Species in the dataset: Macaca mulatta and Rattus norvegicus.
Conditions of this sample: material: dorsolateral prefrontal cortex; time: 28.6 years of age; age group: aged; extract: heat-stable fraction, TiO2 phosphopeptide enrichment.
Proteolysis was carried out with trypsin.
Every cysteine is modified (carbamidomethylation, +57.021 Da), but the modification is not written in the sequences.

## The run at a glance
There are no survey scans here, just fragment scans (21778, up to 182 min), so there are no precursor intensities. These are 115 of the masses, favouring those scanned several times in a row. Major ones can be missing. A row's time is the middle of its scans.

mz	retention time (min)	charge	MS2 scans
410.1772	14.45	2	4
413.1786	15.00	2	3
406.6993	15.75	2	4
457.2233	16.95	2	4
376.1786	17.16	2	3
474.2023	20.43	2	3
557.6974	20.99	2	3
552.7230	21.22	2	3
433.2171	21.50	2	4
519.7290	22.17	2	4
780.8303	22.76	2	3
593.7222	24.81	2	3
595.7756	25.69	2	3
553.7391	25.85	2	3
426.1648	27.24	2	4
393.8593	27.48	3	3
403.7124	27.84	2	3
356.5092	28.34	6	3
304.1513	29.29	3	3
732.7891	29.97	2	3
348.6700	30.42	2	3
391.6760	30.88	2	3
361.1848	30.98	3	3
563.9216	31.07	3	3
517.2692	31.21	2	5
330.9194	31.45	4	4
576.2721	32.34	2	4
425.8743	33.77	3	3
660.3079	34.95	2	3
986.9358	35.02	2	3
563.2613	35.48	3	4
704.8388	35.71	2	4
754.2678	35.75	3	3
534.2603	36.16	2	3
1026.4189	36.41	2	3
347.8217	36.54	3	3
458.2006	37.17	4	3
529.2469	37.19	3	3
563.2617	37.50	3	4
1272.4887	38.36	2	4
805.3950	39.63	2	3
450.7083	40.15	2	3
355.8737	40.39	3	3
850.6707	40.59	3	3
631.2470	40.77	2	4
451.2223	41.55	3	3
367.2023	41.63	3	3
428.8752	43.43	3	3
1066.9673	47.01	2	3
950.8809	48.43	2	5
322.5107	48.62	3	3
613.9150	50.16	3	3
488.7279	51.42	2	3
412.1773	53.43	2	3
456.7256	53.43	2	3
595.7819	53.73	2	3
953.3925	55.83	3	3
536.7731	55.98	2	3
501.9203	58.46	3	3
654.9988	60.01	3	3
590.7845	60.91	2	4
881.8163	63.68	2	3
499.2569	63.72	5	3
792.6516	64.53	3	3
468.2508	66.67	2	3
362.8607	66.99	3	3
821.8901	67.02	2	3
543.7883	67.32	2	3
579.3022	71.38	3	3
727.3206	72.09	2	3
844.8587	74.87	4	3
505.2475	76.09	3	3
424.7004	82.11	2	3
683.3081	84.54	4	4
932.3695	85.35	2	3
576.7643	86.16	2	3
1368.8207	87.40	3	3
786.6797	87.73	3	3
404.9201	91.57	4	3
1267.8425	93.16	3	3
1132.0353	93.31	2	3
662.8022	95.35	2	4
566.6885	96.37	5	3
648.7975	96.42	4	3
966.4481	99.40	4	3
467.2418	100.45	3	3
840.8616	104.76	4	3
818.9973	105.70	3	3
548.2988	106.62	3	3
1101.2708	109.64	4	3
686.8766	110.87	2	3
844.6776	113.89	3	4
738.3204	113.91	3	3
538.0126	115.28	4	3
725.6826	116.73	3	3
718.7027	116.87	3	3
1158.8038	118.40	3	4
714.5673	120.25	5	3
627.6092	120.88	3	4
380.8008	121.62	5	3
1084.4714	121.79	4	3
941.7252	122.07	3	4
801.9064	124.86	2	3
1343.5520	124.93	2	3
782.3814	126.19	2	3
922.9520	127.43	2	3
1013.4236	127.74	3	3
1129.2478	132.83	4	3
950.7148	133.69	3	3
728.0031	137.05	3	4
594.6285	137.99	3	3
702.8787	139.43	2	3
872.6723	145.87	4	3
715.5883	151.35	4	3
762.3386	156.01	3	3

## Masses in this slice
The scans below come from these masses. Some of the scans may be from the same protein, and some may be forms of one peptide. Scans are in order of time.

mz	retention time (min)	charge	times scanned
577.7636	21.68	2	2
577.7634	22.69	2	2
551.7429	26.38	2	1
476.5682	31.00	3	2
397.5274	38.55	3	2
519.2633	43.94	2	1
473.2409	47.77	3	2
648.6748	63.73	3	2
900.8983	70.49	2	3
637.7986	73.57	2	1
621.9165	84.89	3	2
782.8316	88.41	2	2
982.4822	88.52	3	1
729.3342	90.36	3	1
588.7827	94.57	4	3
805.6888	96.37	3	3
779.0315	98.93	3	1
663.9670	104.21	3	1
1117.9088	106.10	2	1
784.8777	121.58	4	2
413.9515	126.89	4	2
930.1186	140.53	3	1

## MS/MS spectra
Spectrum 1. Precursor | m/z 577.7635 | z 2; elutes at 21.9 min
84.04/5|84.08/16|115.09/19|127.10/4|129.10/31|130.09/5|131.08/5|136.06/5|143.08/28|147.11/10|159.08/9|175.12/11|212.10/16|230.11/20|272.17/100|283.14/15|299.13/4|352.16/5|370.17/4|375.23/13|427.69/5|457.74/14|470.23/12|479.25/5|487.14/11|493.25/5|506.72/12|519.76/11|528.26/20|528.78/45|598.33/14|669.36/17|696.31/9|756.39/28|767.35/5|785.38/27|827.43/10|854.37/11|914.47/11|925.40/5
Match: AASASAKES(ph)PR [99%]
Protein: Treacle ribosome biogenesis factor 1 (TCOF1, A0A5F8A6X8)
Peak labels:
m/z 84.04: imm. E-H2O
m/z 84.08: imm. K-NH3
m/z 115.09: a2
m/z 131.08: AS-CO internal
m/z 143.08: b2
m/z 159.08: AS internal
m/z 175.12: y1
m/z 212.10: b3-H2O
m/z 230.11: b3
m/z 272.17: y2
m/z 283.14: b4-H2O
m/z 370.17: b5-H2O
m/z 427.69: y7++
m/z 457.74: y9-H3PO4++
m/z 470.23: y4-H3PO4
m/z 493.25: y10-H3PO4++
m/z 506.72: y9++
m/z 528.78: p-H3PO4++
m/z 598.33: y5-H3PO4
m/z 669.36: y6-H3PO4
m/z 696.31: y5
m/z 756.39: y7-H3PO4
m/z 767.35: y6
m/z 785.38: b9-H3PO4
m/z 827.43: y8-H3PO4
m/z 854.37: y7
m/z 914.47: y9-H3PO4
m/z 925.40: y8

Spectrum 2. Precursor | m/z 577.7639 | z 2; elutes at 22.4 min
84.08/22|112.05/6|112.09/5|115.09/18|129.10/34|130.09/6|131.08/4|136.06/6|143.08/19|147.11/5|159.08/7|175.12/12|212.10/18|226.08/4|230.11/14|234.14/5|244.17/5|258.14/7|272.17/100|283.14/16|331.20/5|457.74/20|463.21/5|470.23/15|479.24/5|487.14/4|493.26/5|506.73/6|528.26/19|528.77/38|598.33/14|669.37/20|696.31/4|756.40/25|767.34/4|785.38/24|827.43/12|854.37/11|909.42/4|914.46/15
The same precursor as scan 1. The peaks in common include scan 1's b2, b3, y1, y2, y6, y7 and y9++.
Match: AASASAKES(ph)PR [99%]
Protein: Treacle ribosome biogenesis factor 1 (TCOF1, A0A5F8A6X8)
Peak labels:
m/z 84.08: imm. K-NH3
m/z 112.09: imm. R-NH3
m/z 115.09: a2
m/z 131.08: AS-CO internal
m/z 143.08: b2
m/z 159.08: AS internal
m/z 175.12: y1
m/z 212.10: b3-H2O
m/z 230.11: b3
m/z 258.14: KE internal
m/z 272.17: y2
m/z 283.14: b4-H2O
m/z 457.74: y9-H3PO4++
m/z 463.21: y8++
m/z 470.23: y4-H3PO4
m/z 493.26: y10-H3PO4++
m/z 506.73: y9++
m/z 528.77: p-H3PO4++
m/z 598.33: y5-H3PO4
m/z 669.37: y6-H3PO4
m/z 756.40: y7-H3PO4
m/z 767.34: y6
m/z 785.38: b9-H3PO4
m/z 827.43: y8-H3PO4
m/z 854.37: y7
m/z 914.46: y9-H3PO4

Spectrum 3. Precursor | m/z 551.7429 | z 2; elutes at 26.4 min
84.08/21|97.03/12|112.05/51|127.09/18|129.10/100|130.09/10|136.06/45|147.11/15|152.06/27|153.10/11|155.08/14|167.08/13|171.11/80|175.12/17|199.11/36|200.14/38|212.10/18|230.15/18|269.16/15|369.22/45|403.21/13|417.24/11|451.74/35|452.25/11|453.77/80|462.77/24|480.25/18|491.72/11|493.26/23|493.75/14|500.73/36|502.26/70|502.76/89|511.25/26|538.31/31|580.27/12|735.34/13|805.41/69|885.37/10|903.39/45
Match: unassigned

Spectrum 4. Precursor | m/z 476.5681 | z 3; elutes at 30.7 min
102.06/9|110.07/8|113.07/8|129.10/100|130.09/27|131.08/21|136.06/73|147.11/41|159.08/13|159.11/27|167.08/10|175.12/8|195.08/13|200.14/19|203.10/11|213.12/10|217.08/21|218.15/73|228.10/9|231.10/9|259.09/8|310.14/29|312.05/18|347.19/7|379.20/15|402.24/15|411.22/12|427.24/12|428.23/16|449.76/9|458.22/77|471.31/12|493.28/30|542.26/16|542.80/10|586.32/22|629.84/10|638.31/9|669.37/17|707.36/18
Match: ASSVSTKES(ph)PARK [98%]
Protein: Treacle ribosome biogenesis factor 1 (TCOF1, A0A5F8A6X8)
Peak labels:
m/z 102.06: imm. E
m/z 129.10: y1-H2O
m/z 130.09: y1-NH3
m/z 131.08: a2
m/z 147.11: y1
m/z 159.08: b2
m/z 228.10: b3-H2O
m/z 449.76: y8-H3PO4++
m/z 493.28: y9-H3PO4++
m/z 542.26: y9++
m/z 586.32: y11-H3PO4++
m/z 629.84: y12-H3PO4++
m/z 638.31: y5
m/z 669.37: y6-H3PO4

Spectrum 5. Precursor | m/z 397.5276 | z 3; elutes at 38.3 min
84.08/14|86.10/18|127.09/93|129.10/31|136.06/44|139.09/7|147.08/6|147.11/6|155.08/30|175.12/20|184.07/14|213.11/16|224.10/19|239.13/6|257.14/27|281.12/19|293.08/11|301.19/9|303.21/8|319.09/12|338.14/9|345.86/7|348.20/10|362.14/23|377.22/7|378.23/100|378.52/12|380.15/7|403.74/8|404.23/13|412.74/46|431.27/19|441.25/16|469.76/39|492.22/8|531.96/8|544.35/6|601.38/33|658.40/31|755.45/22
Match: GPGGS(ph)PGGLQKR [99%]
Protein: Protein phosphatase 1 regulatory subunit 14 (PPP1R14A, F6XFX8)
Peak labels:
m/z 84.08: imm. K-NH3
m/z 86.10: imm. L/I
m/z 127.09: a2
m/z 155.08: b2
m/z 175.12: y1
m/z 301.19: y5++
m/z 303.21: y2
m/z 338.14: b5-H3PO4
m/z 378.23: y7++
m/z 378.52: y11+++
m/z 412.74: y8-H3PO4++
m/z 431.27: y3
m/z 441.25: y9-H3PO4++
m/z 469.76: y10-H3PO4++
m/z 492.22: b7-H3PO4
m/z 544.35: y4
m/z 601.38: y5
m/z 658.40: y6
m/z 755.45: y7

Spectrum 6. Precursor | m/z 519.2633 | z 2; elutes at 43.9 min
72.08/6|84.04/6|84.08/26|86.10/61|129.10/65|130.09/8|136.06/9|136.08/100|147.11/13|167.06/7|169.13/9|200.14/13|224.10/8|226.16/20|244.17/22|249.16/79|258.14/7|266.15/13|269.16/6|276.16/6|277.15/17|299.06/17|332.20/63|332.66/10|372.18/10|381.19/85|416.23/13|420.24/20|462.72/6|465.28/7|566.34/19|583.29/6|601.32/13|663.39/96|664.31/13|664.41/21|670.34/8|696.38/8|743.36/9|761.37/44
Match: IYPPRS(ph)PK [99%]
Protein: Ataxin 2 like (ATXN2L, A0A5F8AD48)
Peak labels:
m/z 84.08: imm. K-NH3
m/z 86.10: imm. L/I
m/z 129.10: y1-H2O
m/z 130.09: y1-NH3
m/z 136.08: imm. Y
m/z 147.11: y1
m/z 226.16: y2-H2O
m/z 244.17: y2
m/z 249.16: a2
m/z 277.15: b2
m/z 332.20: y6-H3PO4++
m/z 332.66: y5++
m/z 372.18: y6-H2O++
m/z 381.19: y6++
m/z 462.72: y7++
m/z 566.34: y5-H3PO4
m/z 663.39: y6-H3PO4
m/z 664.31: y5
m/z 696.38: b6-H3PO4
m/z 743.36: y6-H2O
m/z 761.37: y6

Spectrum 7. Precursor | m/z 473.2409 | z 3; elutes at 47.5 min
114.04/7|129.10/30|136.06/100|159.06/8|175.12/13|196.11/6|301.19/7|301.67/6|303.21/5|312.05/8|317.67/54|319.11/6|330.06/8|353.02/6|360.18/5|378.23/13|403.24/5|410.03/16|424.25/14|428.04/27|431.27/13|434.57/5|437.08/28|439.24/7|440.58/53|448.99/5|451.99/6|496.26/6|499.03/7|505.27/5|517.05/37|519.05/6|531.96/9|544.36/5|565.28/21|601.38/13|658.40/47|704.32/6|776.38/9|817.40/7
Compared with scan 5, this peptide measures about 227.14 Da heavier. Shared peaks include scan 5's y1, y2, y3, y4, y5, y5++, y6 and y7++.
Match: ARGPGGS(ph)PGGLQKR [99%]
Protein: Protein phosphatase 1 regulatory subunit 14 (PPP1R14A, F6XFX8)
Peak labels:
m/z 175.12: y1
m/z 301.19: y5++
m/z 303.21: y2
m/z 360.18: b9-H3PO4++
m/z 378.23: y7++
m/z 431.27: y3
m/z 439.24: b5
m/z 440.58: p-H3PO4+++
m/z 496.26: b6
m/z 544.36: y4
m/z 565.28: b7-H3PO4
m/z 601.38: y5
m/z 658.40: y6
m/z 776.38: b10-H3PO4

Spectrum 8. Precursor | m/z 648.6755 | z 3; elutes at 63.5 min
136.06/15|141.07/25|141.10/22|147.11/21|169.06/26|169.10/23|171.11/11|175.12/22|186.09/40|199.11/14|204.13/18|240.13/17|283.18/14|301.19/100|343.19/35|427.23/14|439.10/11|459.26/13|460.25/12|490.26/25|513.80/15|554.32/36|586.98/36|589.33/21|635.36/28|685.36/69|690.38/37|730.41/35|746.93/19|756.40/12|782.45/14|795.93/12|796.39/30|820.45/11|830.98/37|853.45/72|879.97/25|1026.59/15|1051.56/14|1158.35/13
Match: ANPAAVRAS(ph)PAKGTISAPGK [90%]
Protein: Treacle ribosome biogenesis factor 1 (TCOF1, A0A5F8A6X8)
Peak labels:
m/z 141.10: PA-CO internal
m/z 147.11: y1
m/z 169.06: b2-NH3
m/z 169.10: PA internal
m/z 171.11: AV internal
m/z 186.09: b2
m/z 204.13: y2
m/z 240.13: PAA internal
m/z 283.18: y3-H2O
m/z 301.19: y3
m/z 459.26: y5
m/z 513.80: y11++
m/z 586.98: y18+++
m/z 730.41: y8
m/z 746.93: y16-H3PO4++
m/z 782.45: y17-H3PO4++
m/z 795.93: y16++
m/z 820.45: b9-H3PO4
m/z 830.98: y18-H3PO4++
m/z 879.97: y18++
m/z 1026.59: y11

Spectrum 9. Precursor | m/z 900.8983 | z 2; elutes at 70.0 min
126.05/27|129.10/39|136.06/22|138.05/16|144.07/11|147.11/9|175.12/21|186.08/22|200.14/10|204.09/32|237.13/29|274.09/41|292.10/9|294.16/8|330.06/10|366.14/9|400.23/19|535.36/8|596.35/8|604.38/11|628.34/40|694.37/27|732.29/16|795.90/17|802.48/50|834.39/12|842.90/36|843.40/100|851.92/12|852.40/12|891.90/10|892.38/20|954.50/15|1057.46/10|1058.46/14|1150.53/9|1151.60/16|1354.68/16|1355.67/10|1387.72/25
Match: QPSPSHDGSLS(ph)PLQDR [55%]; alternatively QPSPSHDGS(ph)LSPLQDR [5%]
Protein: Protein phosphatase 1 regulatory subunit 14 (PPP1R14A, F6XFX8), if the peptide is right
Peak labels (top candidate):
m/z 175.12: y1
m/z 628.34: y5
m/z 732.29: b7-NH3
m/z 851.92: p-H3PO4++
m/z 891.90: p-H2O++
m/z 892.38: p-NH3++
m/z 954.50: y9-H3PO4

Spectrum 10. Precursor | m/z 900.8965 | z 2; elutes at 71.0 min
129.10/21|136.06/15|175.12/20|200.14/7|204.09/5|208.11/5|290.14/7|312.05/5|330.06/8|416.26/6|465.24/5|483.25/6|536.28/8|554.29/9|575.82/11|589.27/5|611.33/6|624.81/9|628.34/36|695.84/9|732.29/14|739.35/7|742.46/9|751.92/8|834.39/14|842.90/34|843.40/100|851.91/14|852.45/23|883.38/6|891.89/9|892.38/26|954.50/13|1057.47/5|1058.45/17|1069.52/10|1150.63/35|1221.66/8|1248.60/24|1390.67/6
Match: QPSPSHDGSLS(ph)PLQDR [80%]; alternatively QPSPSHDGS(ph)LSPLQDR [10%]
Protein: Protein phosphatase 1 regulatory subunit 14 (PPP1R14A, F6XFX8)
Peak labels (top candidate):
m/z 175.12: y1
m/z 208.11: b2-H2O
m/z 290.14: y2
m/z 628.34: y5
m/z 695.84: y13-H3PO4++
m/z 732.29: b7-NH3
m/z 739.35: y14-H3PO4++
m/z 851.91: p-H3PO4++
m/z 891.89: p-H2O++
m/z 892.38: p-NH3++
m/z 954.50: y9-H3PO4
m/z 1069.52: y10-H3PO4
m/z 1390.67: y13-H3PO4

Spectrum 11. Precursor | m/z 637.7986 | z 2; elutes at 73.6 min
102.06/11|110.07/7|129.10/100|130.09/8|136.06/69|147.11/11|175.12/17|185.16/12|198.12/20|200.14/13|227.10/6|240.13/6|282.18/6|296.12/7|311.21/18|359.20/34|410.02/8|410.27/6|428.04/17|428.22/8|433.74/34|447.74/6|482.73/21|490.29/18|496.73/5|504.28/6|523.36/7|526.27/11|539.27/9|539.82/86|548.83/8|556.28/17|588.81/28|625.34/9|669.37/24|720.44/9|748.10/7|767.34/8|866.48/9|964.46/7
Match: VLS(ph)KLQS(ph)PSR [98%]
Protein: Protein phosphatase 1 regulatory subunit 14 (PPP1R14A, F6XFX8)
Peak labels:
m/z 175.12: y1
m/z 185.16: a2
m/z 282.18: b3-H3PO4
m/z 359.20: y3
m/z 410.27: b4-H3PO4
m/z 428.22: y4-H3PO4
m/z 482.73: y8-H3PO4++
m/z 523.36: b5-H3PO4
m/z 539.27: y9-H3PO4++
m/z 556.28: y5-H3PO4
m/z 588.81: p-H3PO4++
m/z 669.37: y6-H3PO4
m/z 767.34: y6
m/z 964.46: y8-H3PO4

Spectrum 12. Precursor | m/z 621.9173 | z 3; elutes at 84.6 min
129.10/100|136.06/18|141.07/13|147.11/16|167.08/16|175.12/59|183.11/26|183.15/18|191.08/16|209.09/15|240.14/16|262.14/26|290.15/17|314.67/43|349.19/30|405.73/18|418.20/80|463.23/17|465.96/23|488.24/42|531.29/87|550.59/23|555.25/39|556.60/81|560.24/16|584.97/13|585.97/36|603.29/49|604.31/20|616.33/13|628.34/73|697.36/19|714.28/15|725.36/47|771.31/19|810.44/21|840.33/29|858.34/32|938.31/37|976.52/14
Match: (pyro)-QPS(ph)PSHDGSLS(ph)PLQDR [50%]; alternatively (pyro)-QPSPS(ph)HDGSLS(ph)PLQDR [45%]
Protein: Protein phosphatase 1 regulatory subunit 14 (PPP1R14A, F6XFX8)
Peak labels (top candidate):
m/z 175.12: y1
m/z 191.08: b2-H2O
m/z 209.09: b2
m/z 290.15: y2
m/z 314.67: y5++
m/z 349.19: y6-H3PO4++
m/z 405.73: y7-H3PO4++
m/z 418.20: y3
m/z 531.29: y4
m/z 628.34: y5
m/z 697.36: y6-H3PO4
m/z 714.28: b7-H3PO4
m/z 771.31: b8-H3PO4
m/z 810.44: y7-H3PO4
m/z 858.34: b9-H3PO4
m/z 938.31: b9-H2O

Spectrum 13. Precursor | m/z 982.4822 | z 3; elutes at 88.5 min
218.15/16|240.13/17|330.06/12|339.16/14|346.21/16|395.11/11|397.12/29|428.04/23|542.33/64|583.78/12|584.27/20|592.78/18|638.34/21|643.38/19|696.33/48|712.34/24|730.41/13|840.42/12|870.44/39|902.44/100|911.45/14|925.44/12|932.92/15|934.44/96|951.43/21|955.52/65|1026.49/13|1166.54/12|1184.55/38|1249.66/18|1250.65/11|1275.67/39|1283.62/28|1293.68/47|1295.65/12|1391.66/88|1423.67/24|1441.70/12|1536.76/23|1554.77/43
Match: KQEGPATQADSAVGTLPATS(ph)PQSTPVQAK [80%]; alternatively KQEGPATQADSAVGTLPAT(ph)SPQSTPVQAK [10%]
Protein: Treacle ribosome biogenesis factor 1 (TCOF1, A0A5F8A6X8)
Peak labels (top candidate):
m/z 218.15: y2
m/z 240.13: b2-NH3
m/z 346.21: y3
m/z 542.33: y5
m/z 583.78: b12-H2O++
m/z 584.27: b12-NH3++
m/z 592.78: b12++
m/z 643.38: y6
m/z 696.33: y13++
m/z 712.34: b15-H2O++
m/z 730.41: y7
m/z 840.42: b8
m/z 911.45: b9
m/z 955.52: y9
m/z 1026.49: b10
m/z 1166.54: b12-H2O
m/z 1184.55: b12
m/z 1283.62: b13
m/z 1293.68: y13-H3PO4
m/z 1391.66: y13
m/z 1423.67: b15-H2O
m/z 1441.70: b15
m/z 1536.76: b16-H2O
m/z 1554.77: b16

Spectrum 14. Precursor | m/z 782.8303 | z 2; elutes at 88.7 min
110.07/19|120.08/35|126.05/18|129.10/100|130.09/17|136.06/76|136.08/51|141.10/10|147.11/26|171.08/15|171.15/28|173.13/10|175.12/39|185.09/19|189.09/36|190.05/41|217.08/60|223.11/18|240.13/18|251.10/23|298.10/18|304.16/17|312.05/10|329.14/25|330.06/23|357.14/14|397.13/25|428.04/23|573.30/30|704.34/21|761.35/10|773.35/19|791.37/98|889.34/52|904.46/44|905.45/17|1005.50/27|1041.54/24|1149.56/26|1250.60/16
Match: SETGSTISMS(ph)SLER [55%]; alternatively SETGSTISMSS(ph)LER [40%]
Protein: Adhesion G protein-coupled receptor B3 (ADGRB3, H9FXR7)
Peak labels (top candidate):
m/z 175.12: y1
m/z 189.09: a2
m/z 217.08: b2
m/z 304.16: y2
m/z 357.14: b4-H2O
m/z 573.30: y5-H3PO4
m/z 704.34: y6-H3PO4
m/z 791.37: y7-H3PO4
m/z 889.34: y7
m/z 904.46: y8-H3PO4
m/z 1005.50: y9-H3PO4
m/z 1149.56: y11-H3PO4
m/z 1250.60: y12-H3PO4

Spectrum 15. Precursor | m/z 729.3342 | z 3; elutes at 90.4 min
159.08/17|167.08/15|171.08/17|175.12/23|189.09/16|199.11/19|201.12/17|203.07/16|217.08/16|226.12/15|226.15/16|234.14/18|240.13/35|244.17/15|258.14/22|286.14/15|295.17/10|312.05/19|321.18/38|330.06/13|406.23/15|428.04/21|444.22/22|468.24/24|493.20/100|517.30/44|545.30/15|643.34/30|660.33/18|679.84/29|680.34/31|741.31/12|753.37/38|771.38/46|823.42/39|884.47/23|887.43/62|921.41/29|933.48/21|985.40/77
Match: EKEVDGLLTSEPM(ox)GS(ph)PVSSK [90%]
Protein: Ataxin 2 like (ATXN2L, A0A5F8AD48)
Peak labels:
m/z 171.08: TS-H2O internal
m/z 189.09: TS internal
m/z 217.08: SE internal
m/z 234.14: y2
m/z 240.13: b2-H2O
m/z 258.14: b2
m/z 286.14: DGL internal
m/z 321.18: y3
m/z 444.22: y9-H3PO4++
m/z 468.24: b4-H2O
m/z 493.20: y9++
m/z 517.30: y5
m/z 643.34: y7-H3PO4
m/z 741.31: y7
m/z 753.37: b7-H2O
m/z 771.38: b7
m/z 884.47: b8
m/z 887.43: y9-H3PO4
m/z 985.40: y9

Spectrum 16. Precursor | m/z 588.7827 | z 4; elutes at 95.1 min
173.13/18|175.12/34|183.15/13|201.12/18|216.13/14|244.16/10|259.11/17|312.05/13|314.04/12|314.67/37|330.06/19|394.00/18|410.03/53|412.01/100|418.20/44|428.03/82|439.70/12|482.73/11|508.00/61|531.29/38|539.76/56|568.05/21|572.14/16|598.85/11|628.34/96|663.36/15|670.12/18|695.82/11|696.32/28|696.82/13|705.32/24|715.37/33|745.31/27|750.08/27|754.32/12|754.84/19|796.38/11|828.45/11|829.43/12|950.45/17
Match: QPGLRQPS(ph)PSHDGSLSPLQDR [55%]; alternatively QPGLRQPSPSHDGS(ph)LSPLQDR [15%]; alternatively QPGLRQPSPS(ph)HDGSLSPLQDR [15%]
Protein: Protein phosphatase 1 regulatory subunit 14 (PPP1R14A, F6XFX8)
Peak labels (top candidate):
m/z 175.12: y1
m/z 314.67: y5++
m/z 418.20: y3
m/z 531.29: y4
m/z 628.34: y5
m/z 663.36: b6-NH3
m/z 696.32: y13-NH3++
m/z 715.37: y6
m/z 754.32: b14-NH3++
m/z 828.45: y7

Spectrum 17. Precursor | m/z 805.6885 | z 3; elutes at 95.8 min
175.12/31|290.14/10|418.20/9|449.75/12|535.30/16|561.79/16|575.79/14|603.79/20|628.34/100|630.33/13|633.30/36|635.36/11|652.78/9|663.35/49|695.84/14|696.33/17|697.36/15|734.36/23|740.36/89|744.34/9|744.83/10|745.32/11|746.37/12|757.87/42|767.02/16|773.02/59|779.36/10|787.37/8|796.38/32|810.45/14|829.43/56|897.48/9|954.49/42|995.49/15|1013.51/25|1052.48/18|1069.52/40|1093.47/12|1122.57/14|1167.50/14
Match: (pyro)-QPGLRQPS(ph)PSHDGSLS(ph)PLQDR [99%]
Protein: Protein phosphatase 1 regulatory subunit 14 (PPP1R14A, F6XFX8)
Peak labels:
m/z 175.12: y1
m/z 290.14: y2
m/z 418.20: y3
m/z 535.30: b5
m/z 575.79: b11-H3PO4++
m/z 603.79: y11-H3PO4++
m/z 628.34: y5
m/z 633.30: b12-H3PO4++
m/z 635.36: a6
m/z 652.78: y11++
m/z 663.35: b6
m/z 695.84: y13-H3PO4++
m/z 697.36: y6-H3PO4
m/z 773.02: p-H3PO4+++
m/z 810.45: y7-H3PO4
m/z 829.43: b8-H3PO4
m/z 897.48: y8-H3PO4
m/z 954.49: y9-H3PO4
m/z 1013.51: b10-H3PO4
m/z 1052.48: y9
m/z 1069.52: y10-H3PO4
m/z 1093.47: b10-H2O
m/z 1167.50: y10

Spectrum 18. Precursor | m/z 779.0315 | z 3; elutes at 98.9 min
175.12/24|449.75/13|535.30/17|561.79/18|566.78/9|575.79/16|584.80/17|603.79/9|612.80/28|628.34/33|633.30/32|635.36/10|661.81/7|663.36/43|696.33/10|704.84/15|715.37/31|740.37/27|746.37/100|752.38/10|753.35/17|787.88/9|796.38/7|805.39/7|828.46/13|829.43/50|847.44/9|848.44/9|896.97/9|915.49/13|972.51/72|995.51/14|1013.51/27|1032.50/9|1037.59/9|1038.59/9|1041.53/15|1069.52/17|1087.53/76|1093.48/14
Against scan 17, the neutral mass is about 79.97 Da lighter. The peaks in common include scan 17's b5, b6, y1 and y5. Shifted by that mass, divided by the ion's charge: scan 17's y9 to 972.51, y10 to 1087.53, y11++ to 612.80.
Match: (pyro)-QPGLRQPS(ph)PSHDGSLSPLQDR [95%]
Protein: Protein phosphatase 1 regulatory subunit 14 (PPP1R14A, F6XFX8)
Peak labels:
m/z 175.12: y1
m/z 535.30: b5
m/z 575.79: b11-H3PO4++
m/z 603.79: y11-H2O++
m/z 612.80: y11++
m/z 628.34: y5
m/z 633.30: b12-H3PO4++
m/z 635.36: a6
m/z 661.81: b13-H3PO4++
m/z 663.36: b6
m/z 696.33: y13-NH3++
m/z 704.84: y13++
m/z 715.37: y6
m/z 746.37: p-H3PO4+++
m/z 787.88: y15-H3PO4++
m/z 805.39: b16-H3PO4++
m/z 828.46: y7
m/z 829.43: b8-H3PO4
m/z 915.49: y8
m/z 972.51: y9
m/z 1013.51: b10-H3PO4
m/z 1069.52: y10-H2O
m/z 1087.53: y10
m/z 1093.48: b10-H2O

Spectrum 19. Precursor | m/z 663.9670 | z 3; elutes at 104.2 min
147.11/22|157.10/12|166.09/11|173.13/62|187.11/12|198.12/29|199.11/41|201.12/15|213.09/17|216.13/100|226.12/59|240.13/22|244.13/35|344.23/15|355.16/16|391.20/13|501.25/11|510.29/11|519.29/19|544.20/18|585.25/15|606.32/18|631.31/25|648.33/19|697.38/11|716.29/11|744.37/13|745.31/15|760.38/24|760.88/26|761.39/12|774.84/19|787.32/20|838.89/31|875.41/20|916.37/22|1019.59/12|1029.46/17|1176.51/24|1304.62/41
Match: (ac)-SDKPDMAEIEKFDKS(ph)K [99%]
Protein: Thymosin beta-4 (Tmsb4x, P62329, Rattus norvegicus)
Peak labels:
m/z 147.11: y1
m/z 216.13: y2-H3PO4
m/z 344.23: y3-H3PO4
m/z 355.16: b3-H2O
m/z 391.20: KFD internal
m/z 519.29: KFDK internal
m/z 544.20: PDMAE internal
m/z 585.25: b5
m/z 606.32: y5-H3PO4
m/z 631.31: p-H3PO4+++
m/z 716.29: b6
m/z 760.38: y13-H3PO4++
m/z 760.88: y13-H3PO4++ isotope
m/z 774.84: b13++
m/z 787.32: b7
m/z 838.89: b14++
m/z 916.37: b8
m/z 1029.46: b9

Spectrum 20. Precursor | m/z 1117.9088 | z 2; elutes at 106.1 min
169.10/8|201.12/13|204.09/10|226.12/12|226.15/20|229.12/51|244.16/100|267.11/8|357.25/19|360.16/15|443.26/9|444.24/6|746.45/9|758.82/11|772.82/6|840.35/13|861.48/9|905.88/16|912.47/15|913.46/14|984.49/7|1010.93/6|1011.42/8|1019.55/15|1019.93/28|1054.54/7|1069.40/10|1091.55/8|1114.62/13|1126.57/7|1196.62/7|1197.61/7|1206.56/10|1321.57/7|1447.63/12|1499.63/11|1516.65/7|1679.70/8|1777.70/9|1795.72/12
Match: VEMYS(ph)GS(ph)DDDDDFNKLPK [75%]; alternatively VEMY(ph)S(ph)GSDDDDDFNKLPK [5%]; alternatively VEMY(ph)SGS(ph)DDDDDFNKLPK [5%]
Protein: Eukaryotic translation initiation factor 5B (EIF5B, A0A5F7ZUP7)
Peak labels (top candidate):
m/z 201.12: a2
m/z 226.15: y2-H2O
m/z 229.12: b2
m/z 244.16: y2
m/z 357.25: y3
m/z 360.16: b3
m/z 746.45: y6
m/z 861.48: y7
m/z 1091.55: y9
m/z 1206.56: y10
m/z 1321.57: y11
m/z 1447.63: y13-H3PO4
m/z 1777.70: y15-H3PO4

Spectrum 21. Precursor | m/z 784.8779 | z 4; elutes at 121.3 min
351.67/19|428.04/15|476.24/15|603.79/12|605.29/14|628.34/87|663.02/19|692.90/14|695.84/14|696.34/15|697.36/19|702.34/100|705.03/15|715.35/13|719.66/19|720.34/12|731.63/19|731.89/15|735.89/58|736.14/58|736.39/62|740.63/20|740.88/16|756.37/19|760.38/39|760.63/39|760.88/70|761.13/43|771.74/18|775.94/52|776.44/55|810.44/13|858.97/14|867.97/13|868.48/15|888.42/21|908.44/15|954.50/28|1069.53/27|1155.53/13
Match: LQGLHRQPGLRQPS(ph)PSHDGSLS(ph)PLQDR [90%]
Protein: Protein phosphatase 1 regulatory subunit 14 (PPP1R14A, F6XFX8)
Peak labels:
m/z 603.79: y11-H3PO4++
m/z 628.34: y5
m/z 692.90: b12++
m/z 695.84: y13-H3PO4++
m/z 696.34: y13-H3PO4++ isotope
m/z 697.36: y6-H3PO4
m/z 760.38: p-H3PO4++++
m/z 760.63: p-H3PO4++++ isotope
m/z 760.88: p-H3PO4++++ 2nd isotope
m/z 761.13: p-H3PO4++++ 3rd isotope
m/z 775.94: b14-H3PO4++
m/z 776.44: b14-H3PO4++ isotope
m/z 810.44: y7-H3PO4
m/z 867.97: b16-H3PO4++
m/z 868.48: b16-H3PO4++ isotope
m/z 908.44: y7
m/z 954.50: y9-H3PO4
m/z 1069.53: y10-H3PO4

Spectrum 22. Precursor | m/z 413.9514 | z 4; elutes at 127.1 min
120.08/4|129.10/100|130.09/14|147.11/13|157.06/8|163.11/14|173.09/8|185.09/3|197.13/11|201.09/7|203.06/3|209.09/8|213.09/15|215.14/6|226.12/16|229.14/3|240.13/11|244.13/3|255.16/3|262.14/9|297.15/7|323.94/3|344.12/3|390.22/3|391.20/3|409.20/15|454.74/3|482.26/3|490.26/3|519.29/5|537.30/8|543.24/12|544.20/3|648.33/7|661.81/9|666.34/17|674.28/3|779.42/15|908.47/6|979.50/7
Match: SDKPDMAEIEKFDK [99%]
Protein: Thymosin beta-4 (Tmsb4x, P62329, Rattus norvegicus)
Peak labels:
m/z 120.08: imm. F
m/z 129.10: y1-H2O
m/z 130.09: y1-NH3
m/z 147.11: y1
m/z 173.09: AE-CO internal
m/z 185.09: PD-CO internal
m/z 201.09: AE internal
m/z 203.06: b2
m/z 213.09: PD internal
m/z 244.13: y2-H2O
m/z 262.14: y2
m/z 344.12: PDM internal
m/z 390.22: y6++
m/z 391.20: y3-H2O
m/z 409.20: y3
m/z 454.74: y7++
m/z 490.26: y8++
m/z 519.29: y4-H2O
m/z 537.30: y4
m/z 543.24: b5
m/z 544.20: PDMAE internal
m/z 648.33: y5-H2O
m/z 661.81: y11++
m/z 666.34: y5
m/z 674.28: b6
m/z 779.42: y6
m/z 908.47: y7
m/z 979.50: y8

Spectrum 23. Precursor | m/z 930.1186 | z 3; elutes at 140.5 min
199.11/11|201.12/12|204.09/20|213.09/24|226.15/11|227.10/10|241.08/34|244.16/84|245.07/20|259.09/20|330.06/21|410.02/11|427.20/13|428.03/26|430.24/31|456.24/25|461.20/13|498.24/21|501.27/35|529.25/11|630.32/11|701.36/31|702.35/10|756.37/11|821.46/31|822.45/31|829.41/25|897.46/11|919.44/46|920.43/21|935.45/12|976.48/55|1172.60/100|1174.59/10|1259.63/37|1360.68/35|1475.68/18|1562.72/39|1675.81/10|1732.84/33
Match: RSNS(ph)APLIHGLSDTSPVFQAEAPSAR [60%]; alternatively RS(ph)NSAPLIHGLSDTSPVFQAEAPSAR [40%]
Protein: Protein FAM122A (FAM122A, F7F9H1)
Peak labels (top candidate):
m/z 201.12: LS internal
m/z 427.20: b4-H3PO4
m/z 430.24: y4
m/z 498.24: b5-H3PO4
m/z 501.27: y5
m/z 630.32: y6
m/z 701.36: y7
m/z 821.46: b8-H3PO4
m/z 829.41: y8
m/z 897.46: p-H3PO4+++
m/z 919.44: b8
m/z 935.45: y18++
m/z 976.48: y9
m/z 1172.60: y11
m/z 1259.63: y12
m/z 1360.68: y13
m/z 1475.68: y14
m/z 1562.72: y15
m/z 1675.81: y16
m/z 1732.84: y17

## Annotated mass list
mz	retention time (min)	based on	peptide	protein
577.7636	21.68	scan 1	AASASAKES(ph)PR	TCOF1
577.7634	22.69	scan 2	AASASAKES(ph)PR	TCOF1
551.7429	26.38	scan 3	unlabelled	-
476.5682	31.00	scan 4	ASSVSTKES(ph)PARK	TCOF1
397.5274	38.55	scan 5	GPGGS(ph)PGGLQKR	PPP1R14A
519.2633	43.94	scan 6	IYPPRS(ph)PK	ATXN2L
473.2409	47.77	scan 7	ARGPGGS(ph)PGGLQKR	PPP1R14A
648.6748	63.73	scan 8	ANPAAVRAS(ph)PAKGTISAPGK	TCOF1
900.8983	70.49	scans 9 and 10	QPSPSHDGSLS(ph)PLQDR (site uncertain)	PPP1R14A
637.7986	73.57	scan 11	VLS(ph)KLQS(ph)PSR	PPP1R14A
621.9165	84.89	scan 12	(pyro)-QPS(ph)PSHDGSLS(ph)PLQDR (site uncertain)	PPP1R14A
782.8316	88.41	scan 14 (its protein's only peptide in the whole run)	SETGSTISMS(ph)SLER (site uncertain)	ADGRB3 (rests on one peptide)
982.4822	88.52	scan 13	KQEGPATQADSAVGTLPATS(ph)PQSTPVQAK (site uncertain)	TCOF1
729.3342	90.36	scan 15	EKEVDGLLTSEPM(ox)GS(ph)PVSSK	ATXN2L
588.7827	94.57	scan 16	QPGLRQPS(ph)PSHDGSLSPLQDR (site uncertain)	PPP1R14A
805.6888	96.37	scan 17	(pyro)-QPGLRQPS(ph)PSHDGSLS(ph)PLQDR	PPP1R14A
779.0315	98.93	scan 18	(pyro)-QPGLRQPS(ph)PSHDGSLSPLQDR	PPP1R14A
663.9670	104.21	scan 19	(ac)-SDKPDMAEIEKFDKS(ph)K	Tmsb4x
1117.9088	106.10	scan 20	VEMYS(ph)GS(ph)DDDDDFNKLPK (site uncertain)	EIF5B
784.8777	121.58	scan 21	LQGLHRQPGLRQPS(ph)PSHDGSLS(ph)PLQDR	PPP1R14A
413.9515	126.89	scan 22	SDKPDMAEIEKFDK	Tmsb4x
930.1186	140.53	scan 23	RSNS(ph)APLIHGLSDTSPVFQAEAPSAR (site uncertain)	FAM122A

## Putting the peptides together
- Scans 1, 2, 4, 8 and 13: 4 peptides of Treacle ribosome biogenesis factor 1 (TCOF1, A0A5F8A6X8). These scans cover residues 225-237, 514-524, 916-935 and 1256-1284 of its 1614 residues.
- Scans 5, 7, 10, 11, 12, 16, 17, 18 and 21: 6 peptides of Protein phosphatase 1 regulatory subunit 14 (PPP1R14A, F6XFX8). These scans cover residues 10-33 and 115-141 of its 147 residues. Scan 9 may belong here too.
- Scans 6 and 15: 2 peptides of Ataxin 2 like (ATXN2L, A0A5F8AD48). These scans cover residues 446-453 and 582-601 of its 1099 residues.
- Scans 19 and 22: 2 peptides of Thymosin beta-4 (Tmsb4x, P62329, Rattus norvegicus). These scans cover residues 2-17 of its 44 residues.